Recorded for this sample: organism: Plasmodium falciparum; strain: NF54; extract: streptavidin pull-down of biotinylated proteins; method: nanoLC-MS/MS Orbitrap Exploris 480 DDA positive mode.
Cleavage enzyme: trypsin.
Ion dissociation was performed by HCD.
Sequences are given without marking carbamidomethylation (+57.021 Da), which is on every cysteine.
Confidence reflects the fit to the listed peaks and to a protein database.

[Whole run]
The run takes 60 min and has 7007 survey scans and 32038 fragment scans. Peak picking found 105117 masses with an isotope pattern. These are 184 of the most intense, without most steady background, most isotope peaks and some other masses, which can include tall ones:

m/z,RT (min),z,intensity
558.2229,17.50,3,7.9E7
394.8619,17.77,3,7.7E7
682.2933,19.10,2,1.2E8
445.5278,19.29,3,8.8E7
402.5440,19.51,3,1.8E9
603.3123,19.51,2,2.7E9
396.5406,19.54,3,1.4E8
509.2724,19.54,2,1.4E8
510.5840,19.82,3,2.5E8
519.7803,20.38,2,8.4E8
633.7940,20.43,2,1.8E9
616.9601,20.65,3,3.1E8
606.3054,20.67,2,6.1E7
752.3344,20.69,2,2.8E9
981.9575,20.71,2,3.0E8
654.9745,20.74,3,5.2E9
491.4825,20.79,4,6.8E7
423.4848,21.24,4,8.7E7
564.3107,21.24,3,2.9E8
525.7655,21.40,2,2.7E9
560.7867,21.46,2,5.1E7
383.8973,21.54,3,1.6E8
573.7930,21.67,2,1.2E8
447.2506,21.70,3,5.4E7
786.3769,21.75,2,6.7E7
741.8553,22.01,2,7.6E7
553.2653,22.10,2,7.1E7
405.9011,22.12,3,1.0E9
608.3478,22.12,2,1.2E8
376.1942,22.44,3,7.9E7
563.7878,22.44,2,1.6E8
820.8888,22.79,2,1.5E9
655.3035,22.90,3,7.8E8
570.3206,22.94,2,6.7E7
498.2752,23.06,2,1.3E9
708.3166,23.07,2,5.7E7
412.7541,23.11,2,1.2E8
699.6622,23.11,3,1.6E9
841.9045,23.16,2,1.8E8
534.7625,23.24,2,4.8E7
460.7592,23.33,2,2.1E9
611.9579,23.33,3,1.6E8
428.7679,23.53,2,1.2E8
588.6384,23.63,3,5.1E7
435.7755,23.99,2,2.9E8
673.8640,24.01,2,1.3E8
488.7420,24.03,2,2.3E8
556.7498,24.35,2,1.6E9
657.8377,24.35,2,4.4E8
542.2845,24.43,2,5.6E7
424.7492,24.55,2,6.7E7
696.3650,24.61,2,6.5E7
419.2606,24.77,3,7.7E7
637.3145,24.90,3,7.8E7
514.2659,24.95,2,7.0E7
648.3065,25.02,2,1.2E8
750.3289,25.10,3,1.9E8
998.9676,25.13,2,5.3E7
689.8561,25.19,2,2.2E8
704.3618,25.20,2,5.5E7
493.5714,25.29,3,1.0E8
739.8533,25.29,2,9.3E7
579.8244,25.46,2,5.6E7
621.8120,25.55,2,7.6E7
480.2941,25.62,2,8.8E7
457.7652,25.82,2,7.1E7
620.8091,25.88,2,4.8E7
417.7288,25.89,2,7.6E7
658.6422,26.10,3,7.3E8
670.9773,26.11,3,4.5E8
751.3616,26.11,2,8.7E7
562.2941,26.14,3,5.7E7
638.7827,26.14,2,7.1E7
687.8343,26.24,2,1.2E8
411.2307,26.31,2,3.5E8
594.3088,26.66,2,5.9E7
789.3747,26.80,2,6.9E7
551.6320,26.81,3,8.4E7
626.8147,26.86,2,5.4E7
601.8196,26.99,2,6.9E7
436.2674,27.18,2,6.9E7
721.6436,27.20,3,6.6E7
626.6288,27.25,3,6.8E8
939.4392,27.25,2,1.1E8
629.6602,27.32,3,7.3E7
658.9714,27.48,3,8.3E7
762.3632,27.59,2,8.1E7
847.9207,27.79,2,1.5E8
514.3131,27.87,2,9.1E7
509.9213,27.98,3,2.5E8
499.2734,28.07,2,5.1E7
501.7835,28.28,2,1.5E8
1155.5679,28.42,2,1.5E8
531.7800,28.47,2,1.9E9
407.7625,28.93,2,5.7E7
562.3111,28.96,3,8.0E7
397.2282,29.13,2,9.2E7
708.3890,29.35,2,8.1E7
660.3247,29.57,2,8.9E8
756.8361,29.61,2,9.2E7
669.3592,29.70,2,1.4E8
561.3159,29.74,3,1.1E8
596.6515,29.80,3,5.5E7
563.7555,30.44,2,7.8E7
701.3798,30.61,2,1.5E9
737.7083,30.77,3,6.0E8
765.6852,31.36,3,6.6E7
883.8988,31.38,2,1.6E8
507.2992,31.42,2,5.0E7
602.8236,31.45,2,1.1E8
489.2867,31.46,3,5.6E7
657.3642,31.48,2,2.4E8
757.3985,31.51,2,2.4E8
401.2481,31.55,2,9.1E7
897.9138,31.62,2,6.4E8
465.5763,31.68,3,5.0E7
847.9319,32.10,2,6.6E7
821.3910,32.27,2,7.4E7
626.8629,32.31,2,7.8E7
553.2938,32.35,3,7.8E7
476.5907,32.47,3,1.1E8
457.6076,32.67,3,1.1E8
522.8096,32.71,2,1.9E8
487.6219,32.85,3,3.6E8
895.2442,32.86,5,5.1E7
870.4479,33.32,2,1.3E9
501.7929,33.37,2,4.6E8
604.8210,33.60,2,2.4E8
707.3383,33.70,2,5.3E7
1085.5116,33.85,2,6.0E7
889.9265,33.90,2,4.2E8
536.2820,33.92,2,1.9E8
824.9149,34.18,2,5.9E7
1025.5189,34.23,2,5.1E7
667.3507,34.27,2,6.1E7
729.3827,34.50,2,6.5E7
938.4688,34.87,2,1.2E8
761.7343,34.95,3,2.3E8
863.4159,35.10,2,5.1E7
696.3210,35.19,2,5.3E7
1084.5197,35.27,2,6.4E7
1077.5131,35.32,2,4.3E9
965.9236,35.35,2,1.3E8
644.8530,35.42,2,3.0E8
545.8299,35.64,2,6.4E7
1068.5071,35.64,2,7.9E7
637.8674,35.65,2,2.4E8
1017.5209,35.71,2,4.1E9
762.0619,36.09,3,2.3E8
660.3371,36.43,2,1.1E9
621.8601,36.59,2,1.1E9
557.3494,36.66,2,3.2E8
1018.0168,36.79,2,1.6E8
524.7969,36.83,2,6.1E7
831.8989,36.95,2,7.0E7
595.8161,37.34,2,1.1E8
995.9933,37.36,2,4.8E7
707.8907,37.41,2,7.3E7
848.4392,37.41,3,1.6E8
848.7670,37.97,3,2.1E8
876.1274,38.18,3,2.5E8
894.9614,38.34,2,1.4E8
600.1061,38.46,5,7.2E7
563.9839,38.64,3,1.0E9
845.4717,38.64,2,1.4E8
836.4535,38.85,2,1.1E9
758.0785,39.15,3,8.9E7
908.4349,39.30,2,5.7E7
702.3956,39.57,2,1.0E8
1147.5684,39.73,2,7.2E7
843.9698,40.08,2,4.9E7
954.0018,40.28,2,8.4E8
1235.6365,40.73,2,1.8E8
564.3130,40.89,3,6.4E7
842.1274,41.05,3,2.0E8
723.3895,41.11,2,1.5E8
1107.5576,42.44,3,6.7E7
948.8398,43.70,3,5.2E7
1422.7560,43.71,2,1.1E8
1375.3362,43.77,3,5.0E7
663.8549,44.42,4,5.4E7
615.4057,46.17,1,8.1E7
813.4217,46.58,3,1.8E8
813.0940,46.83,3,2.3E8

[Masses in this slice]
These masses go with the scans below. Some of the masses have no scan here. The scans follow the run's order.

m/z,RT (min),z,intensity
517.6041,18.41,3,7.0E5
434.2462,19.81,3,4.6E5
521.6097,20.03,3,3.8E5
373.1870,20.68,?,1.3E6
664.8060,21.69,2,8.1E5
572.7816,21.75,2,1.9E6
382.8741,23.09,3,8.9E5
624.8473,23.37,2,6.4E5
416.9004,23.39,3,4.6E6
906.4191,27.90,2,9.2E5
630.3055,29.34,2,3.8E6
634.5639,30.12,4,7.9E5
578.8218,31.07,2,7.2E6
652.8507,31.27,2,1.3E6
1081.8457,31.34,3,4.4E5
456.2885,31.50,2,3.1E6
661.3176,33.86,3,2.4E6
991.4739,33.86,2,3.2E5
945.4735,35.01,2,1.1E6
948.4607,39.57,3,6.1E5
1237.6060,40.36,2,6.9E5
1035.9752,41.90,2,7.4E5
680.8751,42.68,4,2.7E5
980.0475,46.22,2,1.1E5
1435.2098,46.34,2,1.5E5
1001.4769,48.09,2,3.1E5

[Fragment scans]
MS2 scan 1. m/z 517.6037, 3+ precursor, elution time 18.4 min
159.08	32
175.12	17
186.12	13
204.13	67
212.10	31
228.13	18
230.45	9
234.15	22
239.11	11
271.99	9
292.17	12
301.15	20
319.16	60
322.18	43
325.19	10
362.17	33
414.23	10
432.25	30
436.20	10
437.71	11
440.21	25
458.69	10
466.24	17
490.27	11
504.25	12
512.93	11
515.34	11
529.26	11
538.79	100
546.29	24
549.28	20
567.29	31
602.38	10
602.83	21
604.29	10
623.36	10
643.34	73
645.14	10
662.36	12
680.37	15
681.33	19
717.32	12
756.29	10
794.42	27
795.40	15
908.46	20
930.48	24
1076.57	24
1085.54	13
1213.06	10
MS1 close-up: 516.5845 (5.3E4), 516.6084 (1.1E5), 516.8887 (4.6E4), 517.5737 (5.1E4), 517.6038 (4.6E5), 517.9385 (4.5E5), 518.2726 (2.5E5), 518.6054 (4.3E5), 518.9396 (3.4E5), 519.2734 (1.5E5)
Proposed peptides: {"INTHTINNPNIN(+0.98)GK": 0.99}
Assigned peaks:
  204.13 y2 +GK
  319.16 y3 +N(+0.98)
  432.25 y4 +I
  546.29 y5 +N
  643.34 y6 +P
  322.18 y6²⁺
  228.13 b2 +IN
  466.24 b4 +TH
  567.29 b5 +T
  680.37 b6 +I
  794.42 b7 +N
  908.46 b8 +N
  186.12 y2-H2O
  301.15 y3-H2O
  414.23 y4-H2O
  529.26 y5-NH3
  549.28 b5-H2O
  662.36 b6-H2O
  212.10 internal-NP
  239.11 internal-TH
  325.19 internal-PNI
  440.21 internal-PNIN(+0.98)

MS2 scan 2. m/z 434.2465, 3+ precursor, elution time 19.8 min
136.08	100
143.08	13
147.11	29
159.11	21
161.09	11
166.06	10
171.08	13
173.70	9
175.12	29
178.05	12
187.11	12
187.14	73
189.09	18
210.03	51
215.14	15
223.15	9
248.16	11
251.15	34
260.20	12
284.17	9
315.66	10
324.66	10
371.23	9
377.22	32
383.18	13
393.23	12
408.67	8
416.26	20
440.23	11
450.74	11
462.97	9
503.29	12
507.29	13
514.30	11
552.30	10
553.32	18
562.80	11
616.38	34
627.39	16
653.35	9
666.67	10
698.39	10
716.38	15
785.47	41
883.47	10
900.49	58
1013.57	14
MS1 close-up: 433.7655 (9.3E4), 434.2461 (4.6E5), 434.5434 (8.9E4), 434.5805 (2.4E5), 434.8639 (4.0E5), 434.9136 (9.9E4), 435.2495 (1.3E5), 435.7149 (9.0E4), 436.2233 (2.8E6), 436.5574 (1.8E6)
Proposed peptides: {"VSTLDGTLRPNK": 0.99}
Assigned peaks:
  147.11 y1 +K
  514.30 y4 +RPN
  627.39 y5 +L
  785.47 y7 +GT
  393.23 y7²⁺
  900.49 y8 +D
  450.74 y8²⁺
  1013.57 y9 +L
  507.29 y9²⁺
  187.11 b2 +VS
  883.47 y8-NH3
  159.11 a2

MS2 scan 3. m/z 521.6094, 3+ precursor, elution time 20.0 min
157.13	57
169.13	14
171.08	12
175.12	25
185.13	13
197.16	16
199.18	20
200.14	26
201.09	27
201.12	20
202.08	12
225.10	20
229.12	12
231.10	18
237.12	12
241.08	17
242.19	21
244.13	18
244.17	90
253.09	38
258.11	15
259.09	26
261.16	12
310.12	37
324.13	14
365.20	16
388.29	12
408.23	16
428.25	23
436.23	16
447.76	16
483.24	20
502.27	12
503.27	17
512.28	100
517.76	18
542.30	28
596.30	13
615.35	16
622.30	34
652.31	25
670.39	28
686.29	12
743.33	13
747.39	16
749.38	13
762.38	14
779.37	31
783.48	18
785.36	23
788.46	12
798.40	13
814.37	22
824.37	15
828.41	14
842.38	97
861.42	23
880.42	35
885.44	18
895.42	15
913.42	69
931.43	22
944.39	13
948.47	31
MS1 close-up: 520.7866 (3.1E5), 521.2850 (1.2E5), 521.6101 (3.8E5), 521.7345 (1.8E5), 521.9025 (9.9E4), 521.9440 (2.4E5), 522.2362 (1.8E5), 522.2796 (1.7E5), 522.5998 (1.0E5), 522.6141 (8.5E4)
Proposed peptides: {"KIMELSNDEDKIK": 0.90}
Assigned peaks:
  388.29 y3 +KIK
  747.39 y6 +DED
  861.42 y7 +N
  948.47 y8 +S
  242.19 b2 +KI
  502.27 b4 +ME
  615.35 b5 +L
  652.31 b11²⁺
  365.20 y6-H2O²⁺
  931.43 y8-NH3
  798.40 b7-H2O

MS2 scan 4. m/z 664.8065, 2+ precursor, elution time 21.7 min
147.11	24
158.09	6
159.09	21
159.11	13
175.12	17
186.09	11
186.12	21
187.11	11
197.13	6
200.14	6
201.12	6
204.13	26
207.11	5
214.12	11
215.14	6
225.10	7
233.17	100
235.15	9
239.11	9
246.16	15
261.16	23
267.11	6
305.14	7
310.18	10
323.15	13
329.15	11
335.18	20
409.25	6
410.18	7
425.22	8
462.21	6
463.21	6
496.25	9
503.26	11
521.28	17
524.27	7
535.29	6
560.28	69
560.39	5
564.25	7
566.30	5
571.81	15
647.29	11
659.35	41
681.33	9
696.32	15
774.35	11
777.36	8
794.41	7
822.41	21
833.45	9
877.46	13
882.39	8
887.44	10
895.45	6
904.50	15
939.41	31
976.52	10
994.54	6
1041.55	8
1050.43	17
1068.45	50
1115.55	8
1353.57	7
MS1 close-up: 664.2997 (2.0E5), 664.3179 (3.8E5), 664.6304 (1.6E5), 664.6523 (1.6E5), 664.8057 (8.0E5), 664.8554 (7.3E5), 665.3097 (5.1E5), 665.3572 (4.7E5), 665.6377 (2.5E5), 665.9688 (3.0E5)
Proposed peptides: {"FIEGGEGDDVYK": 0.99}
Assigned peaks:
  147.11 y1 +K
  310.18 y2 +Y
  409.25 y3 +V
  524.27 y4 +D
  696.32 y6 +GD
  882.39 y8 +GE
  939.41 y9 +G
  1068.45 y10 +E
  261.16 b2 +FI
  1050.43 y10-H2O
  233.17 a2
Probable co-eluting peptide: SVTHANALTVMGK, charge 2, m/z 664.86; its peaks: b2 187.11, y2 204.13, y3 335.18, b4 425.22, b5 496.25, y5 535.29, b7 681.33, y8 833.45, b10 994.54, y10 1041.55

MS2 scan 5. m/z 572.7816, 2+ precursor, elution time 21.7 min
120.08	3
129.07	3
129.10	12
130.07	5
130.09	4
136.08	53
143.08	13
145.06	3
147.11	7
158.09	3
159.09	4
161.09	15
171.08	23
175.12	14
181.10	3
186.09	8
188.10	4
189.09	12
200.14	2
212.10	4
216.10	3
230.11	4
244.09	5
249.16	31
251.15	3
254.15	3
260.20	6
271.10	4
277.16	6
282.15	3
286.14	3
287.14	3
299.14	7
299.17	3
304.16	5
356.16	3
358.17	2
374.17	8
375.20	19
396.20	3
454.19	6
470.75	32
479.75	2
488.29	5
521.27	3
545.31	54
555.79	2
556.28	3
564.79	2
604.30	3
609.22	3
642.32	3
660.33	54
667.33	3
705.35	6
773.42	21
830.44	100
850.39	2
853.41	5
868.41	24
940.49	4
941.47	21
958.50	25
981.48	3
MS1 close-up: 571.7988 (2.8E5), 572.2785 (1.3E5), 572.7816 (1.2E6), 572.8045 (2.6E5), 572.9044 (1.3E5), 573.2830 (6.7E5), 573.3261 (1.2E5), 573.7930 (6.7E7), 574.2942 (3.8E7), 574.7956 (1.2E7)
Proposed peptides: {"YIYTNDDLK": 0.99}
Assigned peaks:
  147.11 y1 +K
  260.20 y2 +L
  604.30 y5 +NDD
  705.35 y6 +T
  868.41 y7 +Y
  277.16 b2 +YI
  129.10 y1-H2O
  130.09 y1-NH3
  850.39 y7-H2O
  249.16 a2
  136.08 immonium Y

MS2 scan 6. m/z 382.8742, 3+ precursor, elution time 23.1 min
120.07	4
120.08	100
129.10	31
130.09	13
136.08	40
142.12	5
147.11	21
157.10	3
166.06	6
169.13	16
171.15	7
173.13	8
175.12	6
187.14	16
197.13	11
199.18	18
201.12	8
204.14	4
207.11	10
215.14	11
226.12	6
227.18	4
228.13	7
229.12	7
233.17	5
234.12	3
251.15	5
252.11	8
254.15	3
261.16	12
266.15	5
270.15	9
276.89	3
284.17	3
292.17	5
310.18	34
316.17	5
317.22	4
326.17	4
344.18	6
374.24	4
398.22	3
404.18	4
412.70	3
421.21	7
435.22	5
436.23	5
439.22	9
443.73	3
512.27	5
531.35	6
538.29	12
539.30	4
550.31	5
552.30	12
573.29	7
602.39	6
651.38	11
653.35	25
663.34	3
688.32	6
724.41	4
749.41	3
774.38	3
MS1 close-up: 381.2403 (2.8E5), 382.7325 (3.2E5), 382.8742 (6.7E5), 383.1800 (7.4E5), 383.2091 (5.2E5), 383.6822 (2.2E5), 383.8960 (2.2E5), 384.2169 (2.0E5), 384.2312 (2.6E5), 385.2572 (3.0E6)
Proposed peptides: {"FIHNFNINK": 0.98}
Assigned peaks:
  147.11 y1 +K
  374.24 y3 +IN
  749.41 y6 +NFN
  261.16 b2 +FI
  398.22 b3 +H
  512.27 b4 +N
  443.73 b7²⁺ +FNI
  129.10 y1-H2O
  130.09 y1-NH3
  435.22 b7-NH3²⁺
  233.17 a2
  120.08 immonium F

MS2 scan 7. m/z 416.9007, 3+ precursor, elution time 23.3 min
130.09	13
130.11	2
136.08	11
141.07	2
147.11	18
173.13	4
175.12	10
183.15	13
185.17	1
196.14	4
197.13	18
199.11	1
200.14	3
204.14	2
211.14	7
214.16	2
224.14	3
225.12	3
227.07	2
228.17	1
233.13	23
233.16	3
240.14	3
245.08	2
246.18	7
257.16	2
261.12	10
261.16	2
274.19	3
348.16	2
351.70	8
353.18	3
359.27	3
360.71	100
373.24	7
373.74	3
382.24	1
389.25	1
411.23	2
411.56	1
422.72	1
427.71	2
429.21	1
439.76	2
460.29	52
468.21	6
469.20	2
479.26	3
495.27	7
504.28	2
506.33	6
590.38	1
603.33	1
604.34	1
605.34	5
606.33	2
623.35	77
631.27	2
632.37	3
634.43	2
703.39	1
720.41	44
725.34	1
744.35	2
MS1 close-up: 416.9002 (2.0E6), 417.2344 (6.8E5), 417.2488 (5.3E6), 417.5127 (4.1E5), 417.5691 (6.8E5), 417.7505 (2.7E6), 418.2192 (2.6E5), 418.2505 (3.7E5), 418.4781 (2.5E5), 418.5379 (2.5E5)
Proposed peptides: {"QLEDEKFIVK": 0.99}
Assigned peaks:
  147.11 y1 +K
  246.18 y2 +V
  359.27 y3 +I
  506.33 y4 +F
  634.43 y5 +K
  382.24 y6²⁺ +E
  439.76 y7²⁺ +D
  504.28 y8²⁺ +E
  130.09 y1-NH3
  228.17 y2-H2O
  495.27 y8-H2O²⁺
  224.14 b2-H2O
  225.12 b2-NH3
  353.18 b3-H2O
  468.21 b4-H2O
  725.34 b6-H2O
  214.16 a2
  411.23 p-NH3³⁺

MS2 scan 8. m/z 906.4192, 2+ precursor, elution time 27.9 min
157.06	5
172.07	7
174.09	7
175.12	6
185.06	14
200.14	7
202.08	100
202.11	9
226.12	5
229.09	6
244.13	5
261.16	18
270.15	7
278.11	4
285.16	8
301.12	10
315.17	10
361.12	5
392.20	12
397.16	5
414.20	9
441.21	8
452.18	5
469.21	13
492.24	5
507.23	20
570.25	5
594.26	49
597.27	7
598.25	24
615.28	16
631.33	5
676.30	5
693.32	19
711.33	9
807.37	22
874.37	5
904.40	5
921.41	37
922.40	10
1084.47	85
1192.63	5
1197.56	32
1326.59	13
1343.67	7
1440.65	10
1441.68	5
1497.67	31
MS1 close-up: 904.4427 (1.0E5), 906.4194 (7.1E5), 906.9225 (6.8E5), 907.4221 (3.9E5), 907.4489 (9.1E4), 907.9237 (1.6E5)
Proposed peptides: {"SNIGNEIYNNVSDMNK": 0.99}
Assigned peaks:
  261.16 y2 +NK
  392.20 y3 +M
  507.23 y4 +D
  594.26 y5 +S
  693.32 y6 +V
  807.37 y7 +N
  921.41 y8 +N
  1084.47 y9 +Y
  1197.56 y10 +I
  1326.59 y11 +E
  1440.65 y12 +N
  1497.67 y13 +G
  202.08 b2 +SN
  315.17 b3 +I
  615.28 b6 +GNE
  244.13 y2-NH3
  676.30 y6-NH3
  185.06 b2-NH3
  469.21 b5-NH3
  598.25 b6-NH3
  711.33 b7-NH3
  174.09 a2
  172.07 internal-GN
  229.09 internal-NN
  278.11 internal-YN
  285.16 internal-NIG
  301.12 internal-GNE
  361.12 internal-DMN
  414.20 internal-IGNE

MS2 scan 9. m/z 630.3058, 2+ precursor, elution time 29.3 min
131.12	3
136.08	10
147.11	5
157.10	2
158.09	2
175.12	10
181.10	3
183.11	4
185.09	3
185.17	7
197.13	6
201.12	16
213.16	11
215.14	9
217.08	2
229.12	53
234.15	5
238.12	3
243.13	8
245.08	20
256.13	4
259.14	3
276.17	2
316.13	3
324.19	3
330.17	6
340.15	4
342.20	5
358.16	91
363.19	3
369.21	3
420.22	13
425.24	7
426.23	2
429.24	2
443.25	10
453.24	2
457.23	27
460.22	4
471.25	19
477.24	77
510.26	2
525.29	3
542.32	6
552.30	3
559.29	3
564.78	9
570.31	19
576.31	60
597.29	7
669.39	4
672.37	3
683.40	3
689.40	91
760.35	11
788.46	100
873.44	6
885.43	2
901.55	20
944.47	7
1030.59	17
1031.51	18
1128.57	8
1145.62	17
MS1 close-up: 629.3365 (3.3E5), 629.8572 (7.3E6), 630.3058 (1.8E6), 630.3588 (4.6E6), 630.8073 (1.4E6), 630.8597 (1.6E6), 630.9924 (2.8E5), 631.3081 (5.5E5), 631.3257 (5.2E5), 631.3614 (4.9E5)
Proposed peptides: {"MPSALYSFESK": 0.90}
Assigned peaks:
  147.11 y1 +K
  234.15 y2 +S
  363.19 y3 +E
  510.26 y4 +F
  597.29 y5 +S
  760.35 y6 +Y
  873.44 y7 +L
  944.47 y8 +A
  1031.51 y9 +S
  1128.57 y10 +P
  564.78 y10²⁺
  316.13 b3 +MPS
  136.08 immonium Y
Probable co-eluting peptide: IDEIVLVGGSTR, charge 2, m/z 629.86; its peaks: y1 175.12, b2 229.12, y2 276.17, b3 358.16, y4 420.22, b4 471.25, y5 477.24, b5 570.31, y6 576.31, b6 683.40, y7 689.40, y8 788.46, y9 901.55, y10 1030.59, y11 1145.62

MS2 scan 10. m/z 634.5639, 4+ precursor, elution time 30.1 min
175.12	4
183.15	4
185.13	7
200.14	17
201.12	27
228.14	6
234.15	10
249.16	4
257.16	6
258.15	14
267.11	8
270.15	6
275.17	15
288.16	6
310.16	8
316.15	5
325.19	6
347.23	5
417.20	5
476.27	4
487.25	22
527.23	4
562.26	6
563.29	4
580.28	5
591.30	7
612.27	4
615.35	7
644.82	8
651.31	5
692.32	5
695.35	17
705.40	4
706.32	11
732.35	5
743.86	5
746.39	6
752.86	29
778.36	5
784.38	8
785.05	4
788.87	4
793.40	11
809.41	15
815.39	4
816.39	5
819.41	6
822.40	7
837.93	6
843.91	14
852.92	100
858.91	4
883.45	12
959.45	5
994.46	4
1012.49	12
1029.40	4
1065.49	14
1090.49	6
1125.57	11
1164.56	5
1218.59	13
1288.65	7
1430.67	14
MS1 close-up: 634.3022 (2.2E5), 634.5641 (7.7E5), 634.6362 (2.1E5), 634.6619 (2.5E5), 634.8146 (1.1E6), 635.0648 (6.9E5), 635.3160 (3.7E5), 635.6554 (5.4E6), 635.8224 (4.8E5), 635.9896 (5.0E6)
Proposed peptides: {"ALEHTK(+226.08)TLNHVDMLDDELSK": 0.65}
Assigned peaks:
  234.15 y2 +SK
  347.23 y3 +L
  476.27 y4 +E
  591.30 y5 +D
  706.32 y6 +D
  819.41 y7 +L
  1065.49 y9 +DM
  1164.56 y10 +V
  651.31 y11²⁺ +H
  815.39 y14²⁺ +TLN
  784.38 y18³⁺
  185.13 b2 +AL
  793.40 b12²⁺
  858.91 b13²⁺ +M

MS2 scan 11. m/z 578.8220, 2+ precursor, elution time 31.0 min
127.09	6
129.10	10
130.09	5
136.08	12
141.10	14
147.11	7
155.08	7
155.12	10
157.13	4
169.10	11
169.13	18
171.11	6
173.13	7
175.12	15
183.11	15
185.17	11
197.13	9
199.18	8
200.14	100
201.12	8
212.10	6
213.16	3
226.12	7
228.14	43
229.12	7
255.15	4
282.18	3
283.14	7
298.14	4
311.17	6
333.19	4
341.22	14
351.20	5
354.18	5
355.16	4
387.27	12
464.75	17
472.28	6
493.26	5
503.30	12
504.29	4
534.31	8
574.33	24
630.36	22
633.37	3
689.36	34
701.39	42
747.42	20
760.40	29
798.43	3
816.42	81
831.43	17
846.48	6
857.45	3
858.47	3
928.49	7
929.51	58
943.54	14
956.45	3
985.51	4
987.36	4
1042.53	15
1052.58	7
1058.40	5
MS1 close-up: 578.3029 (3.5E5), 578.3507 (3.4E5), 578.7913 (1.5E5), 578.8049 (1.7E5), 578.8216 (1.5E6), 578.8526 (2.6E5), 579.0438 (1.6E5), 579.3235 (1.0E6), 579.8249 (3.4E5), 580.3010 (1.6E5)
Proposed peptides: {"NLIDAGADVLR": 0.99}
Assigned peaks:
  175.12 y1 +R
  387.27 y3 +VL
  630.36 y6 +GAD
  701.39 y7 +A
  351.20 y7²⁺
  816.42 y8 +D
  929.51 y9 +I
  228.14 b2 +NL
  341.22 b3 +I
  200.14 a2
Probable co-eluting peptide: LVPVNVYVPR, charge 2, m/z 578.35; its peaks: b2 213.16, y4 534.31, y5 633.37, y6 747.42, y7 846.48, y8 943.54

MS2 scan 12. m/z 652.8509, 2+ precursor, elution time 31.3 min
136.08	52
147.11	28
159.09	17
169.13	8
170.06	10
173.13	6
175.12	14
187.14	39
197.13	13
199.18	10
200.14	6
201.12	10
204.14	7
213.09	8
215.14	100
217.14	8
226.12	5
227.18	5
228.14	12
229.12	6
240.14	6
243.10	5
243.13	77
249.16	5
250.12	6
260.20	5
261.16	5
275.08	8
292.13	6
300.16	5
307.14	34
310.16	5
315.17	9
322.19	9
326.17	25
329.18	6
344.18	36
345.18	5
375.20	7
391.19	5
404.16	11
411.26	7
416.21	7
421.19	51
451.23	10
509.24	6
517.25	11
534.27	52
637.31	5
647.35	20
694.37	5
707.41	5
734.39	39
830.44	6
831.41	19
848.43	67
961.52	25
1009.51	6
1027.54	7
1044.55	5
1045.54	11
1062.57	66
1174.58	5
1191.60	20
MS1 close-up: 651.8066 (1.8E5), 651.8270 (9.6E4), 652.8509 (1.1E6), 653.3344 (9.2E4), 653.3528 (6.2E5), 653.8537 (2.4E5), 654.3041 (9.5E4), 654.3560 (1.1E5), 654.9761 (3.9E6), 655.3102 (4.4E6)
Proposed peptides: {"IETLNSILNCK": 0.99}
Assigned peaks:
  147.11 y1 +K
  307.14 y2 +C
  421.19 y3 +N
  534.27 y4 +L
  647.35 y5 +I
  734.39 y6 +S
  848.43 y7 +N
  961.52 y8 +L
  1062.57 y9 +T
  1191.60 y10 +E
  243.13 b2 +IE
  344.18 b3 +T
  404.16 y3-NH3
  517.25 y4-NH3
  831.41 y7-NH3
  1044.55 y9-H2O
  1045.54 y9-NH3
  1174.58 y10-NH3
  326.17 b3-H2O
  215.14 a2
  173.13 internal-SI-CO
  199.18 internal-IL-CO
  200.14 internal-LN-CO
  201.12 internal-SI
  227.18 internal-IL
  228.14 internal-LN
  275.08 internal-NC
  315.17 internal-LNS
  329.18 internal-TLN
  416.21 internal-TLNS

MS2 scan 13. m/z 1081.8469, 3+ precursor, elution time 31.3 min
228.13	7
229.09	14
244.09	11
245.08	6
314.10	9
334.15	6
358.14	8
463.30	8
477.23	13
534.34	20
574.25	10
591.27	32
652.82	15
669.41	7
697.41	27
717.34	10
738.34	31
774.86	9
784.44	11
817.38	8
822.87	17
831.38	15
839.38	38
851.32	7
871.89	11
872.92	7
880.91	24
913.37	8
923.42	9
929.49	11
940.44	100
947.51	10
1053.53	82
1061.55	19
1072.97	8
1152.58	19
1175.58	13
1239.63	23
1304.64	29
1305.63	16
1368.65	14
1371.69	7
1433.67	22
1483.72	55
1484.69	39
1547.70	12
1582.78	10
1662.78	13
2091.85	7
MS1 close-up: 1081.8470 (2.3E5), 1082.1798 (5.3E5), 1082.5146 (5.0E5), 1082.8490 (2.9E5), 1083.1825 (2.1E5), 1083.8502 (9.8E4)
Proposed peptides: {"LIVHAYSYNNEENNVDESVITTFNNSEK": 0.99}
Assigned peaks:
  477.23 y4
  591.27 y5 +N
  738.34 y6 +F
  839.38 y7 +T
  940.44 y8 +T
  1053.53 y9 +I
  1152.58 y10 +V
  1239.63 y11 +S
  1368.65 y12 +E
  1483.72 y13 +D
  1582.78 y14 +V
  463.30 b4
  534.34 b5 +A
  697.41 b6 +Y
  784.44 b7 +S
  947.51 b8 +Y
  1061.55 b9 +N
  1175.58 b10 +N
  1304.64 b11 +E
  652.82 b11²⁺
  1433.67 b12 +E
  717.34 b12²⁺
  1547.70 b13 +N
  831.38 b14²⁺ +N
  880.91 b15²⁺ +V
  1484.69 b26²⁺
  574.25 y5-NH3
  923.42 y8-NH3
  929.49 b8-H2O
  822.87 b14-NH3²⁺
  669.41 a6
  229.09 internal-NN
  244.09 internal-NE
  245.08 internal-DE
  358.14 internal-NNE

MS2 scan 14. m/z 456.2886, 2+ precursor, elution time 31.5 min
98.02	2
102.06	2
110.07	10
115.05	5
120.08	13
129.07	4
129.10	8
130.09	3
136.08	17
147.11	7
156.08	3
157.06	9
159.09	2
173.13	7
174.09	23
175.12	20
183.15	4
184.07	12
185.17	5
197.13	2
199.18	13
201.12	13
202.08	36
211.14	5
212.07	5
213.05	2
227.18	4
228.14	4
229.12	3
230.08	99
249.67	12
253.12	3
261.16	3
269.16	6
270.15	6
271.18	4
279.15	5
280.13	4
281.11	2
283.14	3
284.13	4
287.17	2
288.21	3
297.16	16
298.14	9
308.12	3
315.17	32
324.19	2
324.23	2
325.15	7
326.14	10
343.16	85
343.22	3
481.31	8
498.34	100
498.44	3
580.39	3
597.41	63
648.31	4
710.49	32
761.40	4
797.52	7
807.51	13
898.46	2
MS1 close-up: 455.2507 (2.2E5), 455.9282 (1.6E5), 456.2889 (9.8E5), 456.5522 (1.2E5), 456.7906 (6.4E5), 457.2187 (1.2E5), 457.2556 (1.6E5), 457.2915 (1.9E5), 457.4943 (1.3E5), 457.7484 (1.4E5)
Proposed peptides: {"NSIVPILR": 0.99}
Assigned peaks:
  175.12 y1 +R
  288.21 y2 +L
  498.34 y4 +PI
  249.67 y4²⁺
  597.41 y5 +V
  710.49 y6 +I
  797.52 y7 +S
  202.08 b2 +NS
  315.17 b3 +I
  271.18 y2-NH3
  481.31 y4-NH3
  184.07 b2-H2O
  297.16 b3-H2O
  298.14 b3-NH3
  174.09 a2
  287.17 a3
  173.13 internal-SI-CO
  183.15 internal-PI-CO
  197.13 internal-VP
  199.18 internal-IL-CO
  201.12 internal-SI
  211.14 internal-PI
  227.18 internal-IL

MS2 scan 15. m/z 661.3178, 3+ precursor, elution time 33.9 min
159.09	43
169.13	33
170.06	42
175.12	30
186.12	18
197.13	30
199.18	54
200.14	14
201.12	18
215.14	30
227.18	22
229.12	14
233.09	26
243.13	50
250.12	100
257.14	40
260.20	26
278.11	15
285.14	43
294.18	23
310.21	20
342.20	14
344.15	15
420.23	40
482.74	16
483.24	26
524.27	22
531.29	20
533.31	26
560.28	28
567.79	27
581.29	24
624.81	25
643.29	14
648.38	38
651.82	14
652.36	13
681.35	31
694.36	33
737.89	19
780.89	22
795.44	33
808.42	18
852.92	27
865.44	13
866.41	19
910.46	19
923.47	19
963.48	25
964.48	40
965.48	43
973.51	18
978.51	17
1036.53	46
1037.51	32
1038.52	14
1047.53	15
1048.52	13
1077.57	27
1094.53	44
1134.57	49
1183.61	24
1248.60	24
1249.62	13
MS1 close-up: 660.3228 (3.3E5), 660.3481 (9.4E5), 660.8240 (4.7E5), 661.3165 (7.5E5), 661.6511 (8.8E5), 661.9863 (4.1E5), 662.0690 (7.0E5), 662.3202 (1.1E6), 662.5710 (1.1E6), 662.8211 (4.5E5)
Proposed peptides: {"NYDDLLSNHDYVICLK": 0.99}
Assigned peaks:
  260.20 y2 +LK
  420.23 y3 +C
  533.31 y4 +I
  795.44 y6 +YV
  1047.53 y8 +HD
  524.27 y8²⁺
  581.29 y9²⁺ +N
  1248.60 y10 +S
  624.81 y10²⁺
  681.35 y11²⁺ +L
  737.89 y12²⁺ +L
  852.92 y14²⁺ +DD
  278.11 b2 +NY
  250.12 a2
  342.20 internal-DLL
  344.15 internal-DDL

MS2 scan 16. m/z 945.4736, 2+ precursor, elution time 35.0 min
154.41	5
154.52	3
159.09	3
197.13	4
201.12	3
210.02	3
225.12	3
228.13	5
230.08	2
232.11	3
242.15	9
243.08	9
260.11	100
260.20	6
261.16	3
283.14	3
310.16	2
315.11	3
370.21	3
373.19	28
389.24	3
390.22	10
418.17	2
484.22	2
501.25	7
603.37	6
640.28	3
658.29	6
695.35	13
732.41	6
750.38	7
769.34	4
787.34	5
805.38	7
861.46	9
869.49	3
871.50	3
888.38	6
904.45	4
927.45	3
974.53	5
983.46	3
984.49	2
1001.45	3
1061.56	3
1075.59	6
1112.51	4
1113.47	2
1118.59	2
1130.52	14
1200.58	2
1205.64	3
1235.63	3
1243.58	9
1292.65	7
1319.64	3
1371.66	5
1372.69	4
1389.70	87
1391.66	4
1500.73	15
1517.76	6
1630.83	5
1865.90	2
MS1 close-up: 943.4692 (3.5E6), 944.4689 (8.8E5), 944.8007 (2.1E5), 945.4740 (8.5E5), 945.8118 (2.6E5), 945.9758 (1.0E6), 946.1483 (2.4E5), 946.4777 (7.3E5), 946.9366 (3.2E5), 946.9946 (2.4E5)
Proposed peptides: {"MQIQPGCTLEETLEIK": 0.99}
Assigned peaks:
  260.20 y2 +IK
  389.24 y3 +E
  603.37 y5 +TL
  732.41 y6 +E
  861.46 y7 +E
  1075.59 y9 +TL
  1235.63 y10 +C
  1292.65 y11 +G
  1389.70 y12 +P
  695.35 y12²⁺
  1517.76 y13 +Q
  1630.83 y14 +I
  260.11 b2 +MQ
  373.19 b3 +I
  501.25 b4 +Q
  1372.69 y12-NH3
  1500.73 y13-NH3
  750.38 y13-H2O²⁺
  243.08 b2-NH3
  484.22 b4-NH3
  232.11 a2
  242.15 internal-QI
  315.11 internal-PGC
  370.21 internal-QIQ
  658.29 internal-PGCTLE

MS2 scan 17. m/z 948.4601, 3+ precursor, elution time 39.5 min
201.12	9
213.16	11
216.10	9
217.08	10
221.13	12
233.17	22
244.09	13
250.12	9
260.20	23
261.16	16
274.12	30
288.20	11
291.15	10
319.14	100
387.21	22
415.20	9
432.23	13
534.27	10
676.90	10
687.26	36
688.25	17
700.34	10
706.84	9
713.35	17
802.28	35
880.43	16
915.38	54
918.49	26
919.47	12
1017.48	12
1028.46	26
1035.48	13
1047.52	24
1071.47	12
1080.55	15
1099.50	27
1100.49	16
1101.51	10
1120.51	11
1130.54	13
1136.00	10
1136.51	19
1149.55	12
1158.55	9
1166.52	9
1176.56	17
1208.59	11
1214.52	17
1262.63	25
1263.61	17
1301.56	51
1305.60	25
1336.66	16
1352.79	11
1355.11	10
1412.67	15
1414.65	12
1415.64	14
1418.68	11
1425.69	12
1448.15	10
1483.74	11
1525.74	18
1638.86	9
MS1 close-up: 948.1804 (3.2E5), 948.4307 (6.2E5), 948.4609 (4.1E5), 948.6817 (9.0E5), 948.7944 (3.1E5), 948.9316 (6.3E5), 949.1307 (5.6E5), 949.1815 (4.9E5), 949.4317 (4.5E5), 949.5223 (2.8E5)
Proposed peptides: {"SQYAHLTFSLNYLEEEGDMQNIIK": 0.90}
Assigned peaks:
  260.20 y2 +IK
  918.49 y8
  1047.52 y9 +E
  1176.56 y10 +E
  1305.60 y11 +E
  1418.68 y12 +L
  216.10 b2 +SQ
  700.34 b6
  1035.48 b9 +TFS
  1262.63 b11 +LN
  1425.69 b12 +Y
  713.35 b12²⁺
  1158.55 y10-H2O
  1017.48 b9-H2O

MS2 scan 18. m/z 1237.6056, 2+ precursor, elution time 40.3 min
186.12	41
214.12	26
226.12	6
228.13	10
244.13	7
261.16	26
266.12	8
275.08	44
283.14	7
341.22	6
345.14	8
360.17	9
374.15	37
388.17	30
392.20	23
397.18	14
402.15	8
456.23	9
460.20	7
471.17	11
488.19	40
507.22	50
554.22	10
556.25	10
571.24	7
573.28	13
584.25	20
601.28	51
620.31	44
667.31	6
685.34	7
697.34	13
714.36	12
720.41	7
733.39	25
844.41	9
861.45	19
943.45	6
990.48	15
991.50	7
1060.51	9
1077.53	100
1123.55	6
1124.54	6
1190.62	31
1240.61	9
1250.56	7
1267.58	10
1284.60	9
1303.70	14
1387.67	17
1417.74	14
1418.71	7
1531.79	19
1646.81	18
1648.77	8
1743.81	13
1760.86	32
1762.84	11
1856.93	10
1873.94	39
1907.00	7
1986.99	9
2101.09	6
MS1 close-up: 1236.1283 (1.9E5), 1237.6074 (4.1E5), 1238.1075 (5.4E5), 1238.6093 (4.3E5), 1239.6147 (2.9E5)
Proposed peptides: {"NVCNILNDNNLISEQILDMNK": 0.99}
Assigned peaks:
  261.16 y2 +NK
  392.20 y3 +M
  507.22 y4 +D
  620.31 y5 +L
  733.39 y6 +I
  861.45 y7 +Q
  1077.53 y9 +SE
  1190.62 y10 +I
  1303.70 y11 +L
  1417.74 y12 +N
  1531.79 y13 +N
  1646.81 y14 +D
  1760.86 y15 +N
  1873.94 y16 +L
  2101.09 y18 +NI
  214.12 b2 +NV
  374.15 b3 +C
  488.19 b4 +N
  601.28 b5 +I
  714.36 b6 +L
  1284.60 b11
  244.13 y2-NH3
  1060.51 y9-NH3
  1743.81 y15-NH3
  1856.93 y16-NH3
  471.17 b4-NH3
  584.25 b5-NH3
  697.34 b6-NH3
  1267.58 b11-NH3
  186.12 a2
  460.20 a4
  573.28 a5
  228.13 internal-NI
  275.08 internal-CN
  341.22 internal-NIL
  345.14 internal-SEQ
  388.17 internal-CNI

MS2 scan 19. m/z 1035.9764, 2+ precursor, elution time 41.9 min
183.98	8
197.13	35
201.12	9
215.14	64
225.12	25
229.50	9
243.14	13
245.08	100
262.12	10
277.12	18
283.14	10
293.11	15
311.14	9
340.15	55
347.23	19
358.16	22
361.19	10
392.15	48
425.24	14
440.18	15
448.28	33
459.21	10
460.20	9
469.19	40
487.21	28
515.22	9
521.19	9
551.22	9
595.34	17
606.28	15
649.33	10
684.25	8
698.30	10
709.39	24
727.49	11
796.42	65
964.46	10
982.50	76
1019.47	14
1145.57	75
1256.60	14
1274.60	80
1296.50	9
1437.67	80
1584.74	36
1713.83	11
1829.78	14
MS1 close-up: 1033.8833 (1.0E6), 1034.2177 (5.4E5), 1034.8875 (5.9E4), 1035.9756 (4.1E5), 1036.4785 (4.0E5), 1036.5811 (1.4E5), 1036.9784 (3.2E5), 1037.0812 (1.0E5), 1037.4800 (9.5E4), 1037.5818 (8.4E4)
Proposed peptides: {"EIDEFYEYWSNFTTVK": 0.99}
Assigned peaks:
  347.23 y3 +TVK
  448.28 y4 +T
  709.39 y6 +NF
  796.42 y7 +S
  982.50 y8 +W
  1145.57 y9 +Y
  1274.60 y10 +E
  1437.67 y11 +Y
  1584.74 y12 +F
  243.14 b2 +EI
  358.16 b3 +D
  487.21 b4 +E
  1256.60 y10-H2O
  225.12 b2-H2O
  340.15 b3-H2O
  469.19 b4-H2O
  215.14 a2
  459.21 a4
  201.12 internal-TV
  245.08 internal-DE
  262.12 internal-NF
  277.12 internal-EF
  293.11 internal-YE
  392.15 internal-DEF
  440.18 internal-EFY

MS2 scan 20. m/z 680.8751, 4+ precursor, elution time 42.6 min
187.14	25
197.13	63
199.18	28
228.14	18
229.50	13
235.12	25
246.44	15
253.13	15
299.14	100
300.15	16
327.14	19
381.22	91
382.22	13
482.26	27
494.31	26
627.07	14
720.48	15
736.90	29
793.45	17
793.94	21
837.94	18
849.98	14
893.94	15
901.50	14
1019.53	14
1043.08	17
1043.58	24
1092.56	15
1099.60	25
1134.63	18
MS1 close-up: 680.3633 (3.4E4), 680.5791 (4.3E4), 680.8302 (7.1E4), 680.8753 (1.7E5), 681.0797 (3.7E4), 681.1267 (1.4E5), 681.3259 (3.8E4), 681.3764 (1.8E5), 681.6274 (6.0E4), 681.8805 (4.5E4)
Proposed peptides: {"YYPVIN(+0.98)GITLLGDHSQIDLLLPHK": 0.90}
Assigned peaks:
  381.22 y3 +PHK
  494.31 y4 +L
  720.48 y6 +LL
  736.90 y13²⁺
  793.45 y14²⁺ +L
  849.98 y15²⁺ +L
  1043.08 y19²⁺
  1099.60 y20²⁺ +I
  327.14 b2 +YY
  299.14 a2
  197.13 internal-PV
  235.12 internal-PH
  793.94 y14²⁺ 13C
  1043.58 y19²⁺ 13C

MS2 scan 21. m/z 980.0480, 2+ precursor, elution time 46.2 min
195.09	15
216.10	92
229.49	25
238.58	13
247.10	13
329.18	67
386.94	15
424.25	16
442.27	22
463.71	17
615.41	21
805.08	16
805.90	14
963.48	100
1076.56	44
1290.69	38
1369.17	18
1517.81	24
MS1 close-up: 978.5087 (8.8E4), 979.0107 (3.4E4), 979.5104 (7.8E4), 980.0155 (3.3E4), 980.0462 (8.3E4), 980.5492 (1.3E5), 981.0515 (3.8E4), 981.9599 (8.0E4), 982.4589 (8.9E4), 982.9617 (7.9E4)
Proposed peptides: {"TNLINITIIPEFLNSEK": 0.90}
Assigned peaks:
  963.48 y8
  1076.56 y9 +I
  1290.69 y11 +TI
  1517.81 y13 +NI
  216.10 b2 +TN
  329.18 b3 +L
  442.27 b4 +I
  424.25 b4-H2O

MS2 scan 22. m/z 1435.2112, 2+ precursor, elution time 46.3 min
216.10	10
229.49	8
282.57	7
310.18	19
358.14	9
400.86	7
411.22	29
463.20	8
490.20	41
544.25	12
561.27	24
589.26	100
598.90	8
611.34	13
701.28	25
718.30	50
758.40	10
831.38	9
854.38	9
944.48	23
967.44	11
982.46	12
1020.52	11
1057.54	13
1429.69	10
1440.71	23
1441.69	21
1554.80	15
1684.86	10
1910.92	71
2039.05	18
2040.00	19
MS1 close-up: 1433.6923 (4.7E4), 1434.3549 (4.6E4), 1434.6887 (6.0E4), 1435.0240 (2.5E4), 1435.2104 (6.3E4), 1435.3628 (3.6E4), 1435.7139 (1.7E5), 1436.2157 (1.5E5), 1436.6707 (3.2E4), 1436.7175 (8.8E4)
Proposed peptides: {"(-17.03)-QYTNVEIKPEMIGYYLGEFSITYK": 0.99}
Assigned peaks:
  310.18 y2 +YK
  411.22 y3 +T
  611.34 y5 +SI
  758.40 y6 +F
  944.48 y8 +GE
  1057.54 y9 +L
  1440.71 y12 +GYY
  1684.86 y14 +MI
  1910.92 y16 +PE
  2039.05 y17 +K
  490.20 b4
  589.26 b5 +V
  718.30 b6 +E
  831.38 b7 +I
  1429.69 b12
  358.14 b3-H2O
  701.28 b6-NH3
  561.27 a5
  216.10 internal-TN

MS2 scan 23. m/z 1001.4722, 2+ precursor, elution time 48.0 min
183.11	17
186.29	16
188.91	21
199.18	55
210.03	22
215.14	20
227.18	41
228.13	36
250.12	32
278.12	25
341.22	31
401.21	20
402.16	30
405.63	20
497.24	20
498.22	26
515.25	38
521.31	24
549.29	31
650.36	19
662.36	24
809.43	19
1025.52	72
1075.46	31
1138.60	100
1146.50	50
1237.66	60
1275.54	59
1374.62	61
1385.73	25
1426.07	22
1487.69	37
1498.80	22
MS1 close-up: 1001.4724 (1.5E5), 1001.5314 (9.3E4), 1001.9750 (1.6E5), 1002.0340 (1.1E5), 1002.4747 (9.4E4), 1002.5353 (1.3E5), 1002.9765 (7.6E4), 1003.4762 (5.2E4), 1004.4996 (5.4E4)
Proposed peptides: unknown
Several fragments fit a peptide of similar m/z: LINYNFVISEFLSSDLK, charge 2, m/z 1001.53; its peaks: b2 227.18, b3 341.22, y5 549.29, y9 1025.52, y10 1138.60, y11 1237.66

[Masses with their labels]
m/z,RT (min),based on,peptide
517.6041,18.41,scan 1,INTHTINNPNIN(+0.98)GK
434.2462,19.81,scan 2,VSTLDGTLRPNK
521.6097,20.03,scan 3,KIMELSNDEDKIK
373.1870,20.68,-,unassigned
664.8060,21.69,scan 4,FIEGGEGDDVYK
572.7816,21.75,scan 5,YIYTNDDLK
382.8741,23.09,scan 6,FIHNFNINK
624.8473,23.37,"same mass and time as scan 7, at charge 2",QLEDEKFIVK
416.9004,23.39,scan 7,QLEDEKFIVK
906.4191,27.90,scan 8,SNIGNEIYNNVSDMNK
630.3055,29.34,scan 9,MPSALYSFESK
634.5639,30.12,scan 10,ALEHTK(+226.08)TLNHVDMLDDELSK (uncertain)
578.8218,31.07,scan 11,NLIDAGADVLR
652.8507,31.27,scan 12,IETLNSILNCK
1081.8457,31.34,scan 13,LIVHAYSYNNEENNVDESVITTFNNSEK
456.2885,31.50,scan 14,NSIVPILR
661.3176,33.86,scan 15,NYDDLLSNHDYVICLK
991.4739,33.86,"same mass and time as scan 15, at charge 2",NYDDLLSNHDYVICLK
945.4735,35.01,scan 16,MQIQPGCTLEETLEIK
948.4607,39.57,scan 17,SQYAHLTFSLNYLEEEGDMQNIIK
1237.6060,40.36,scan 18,NVCNILNDNNLISEQILDMNK
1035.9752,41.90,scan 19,EIDEFYEYWSNFTTVK
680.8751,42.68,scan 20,YYPVIN(+0.98)GITLLGDHSQIDLLLPHK
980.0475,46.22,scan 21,TNLINITIIPEFLNSEK
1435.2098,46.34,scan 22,(-17.03)-QYTNVEIKPEMIGYYLGEFSITYK
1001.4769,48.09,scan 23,unassigned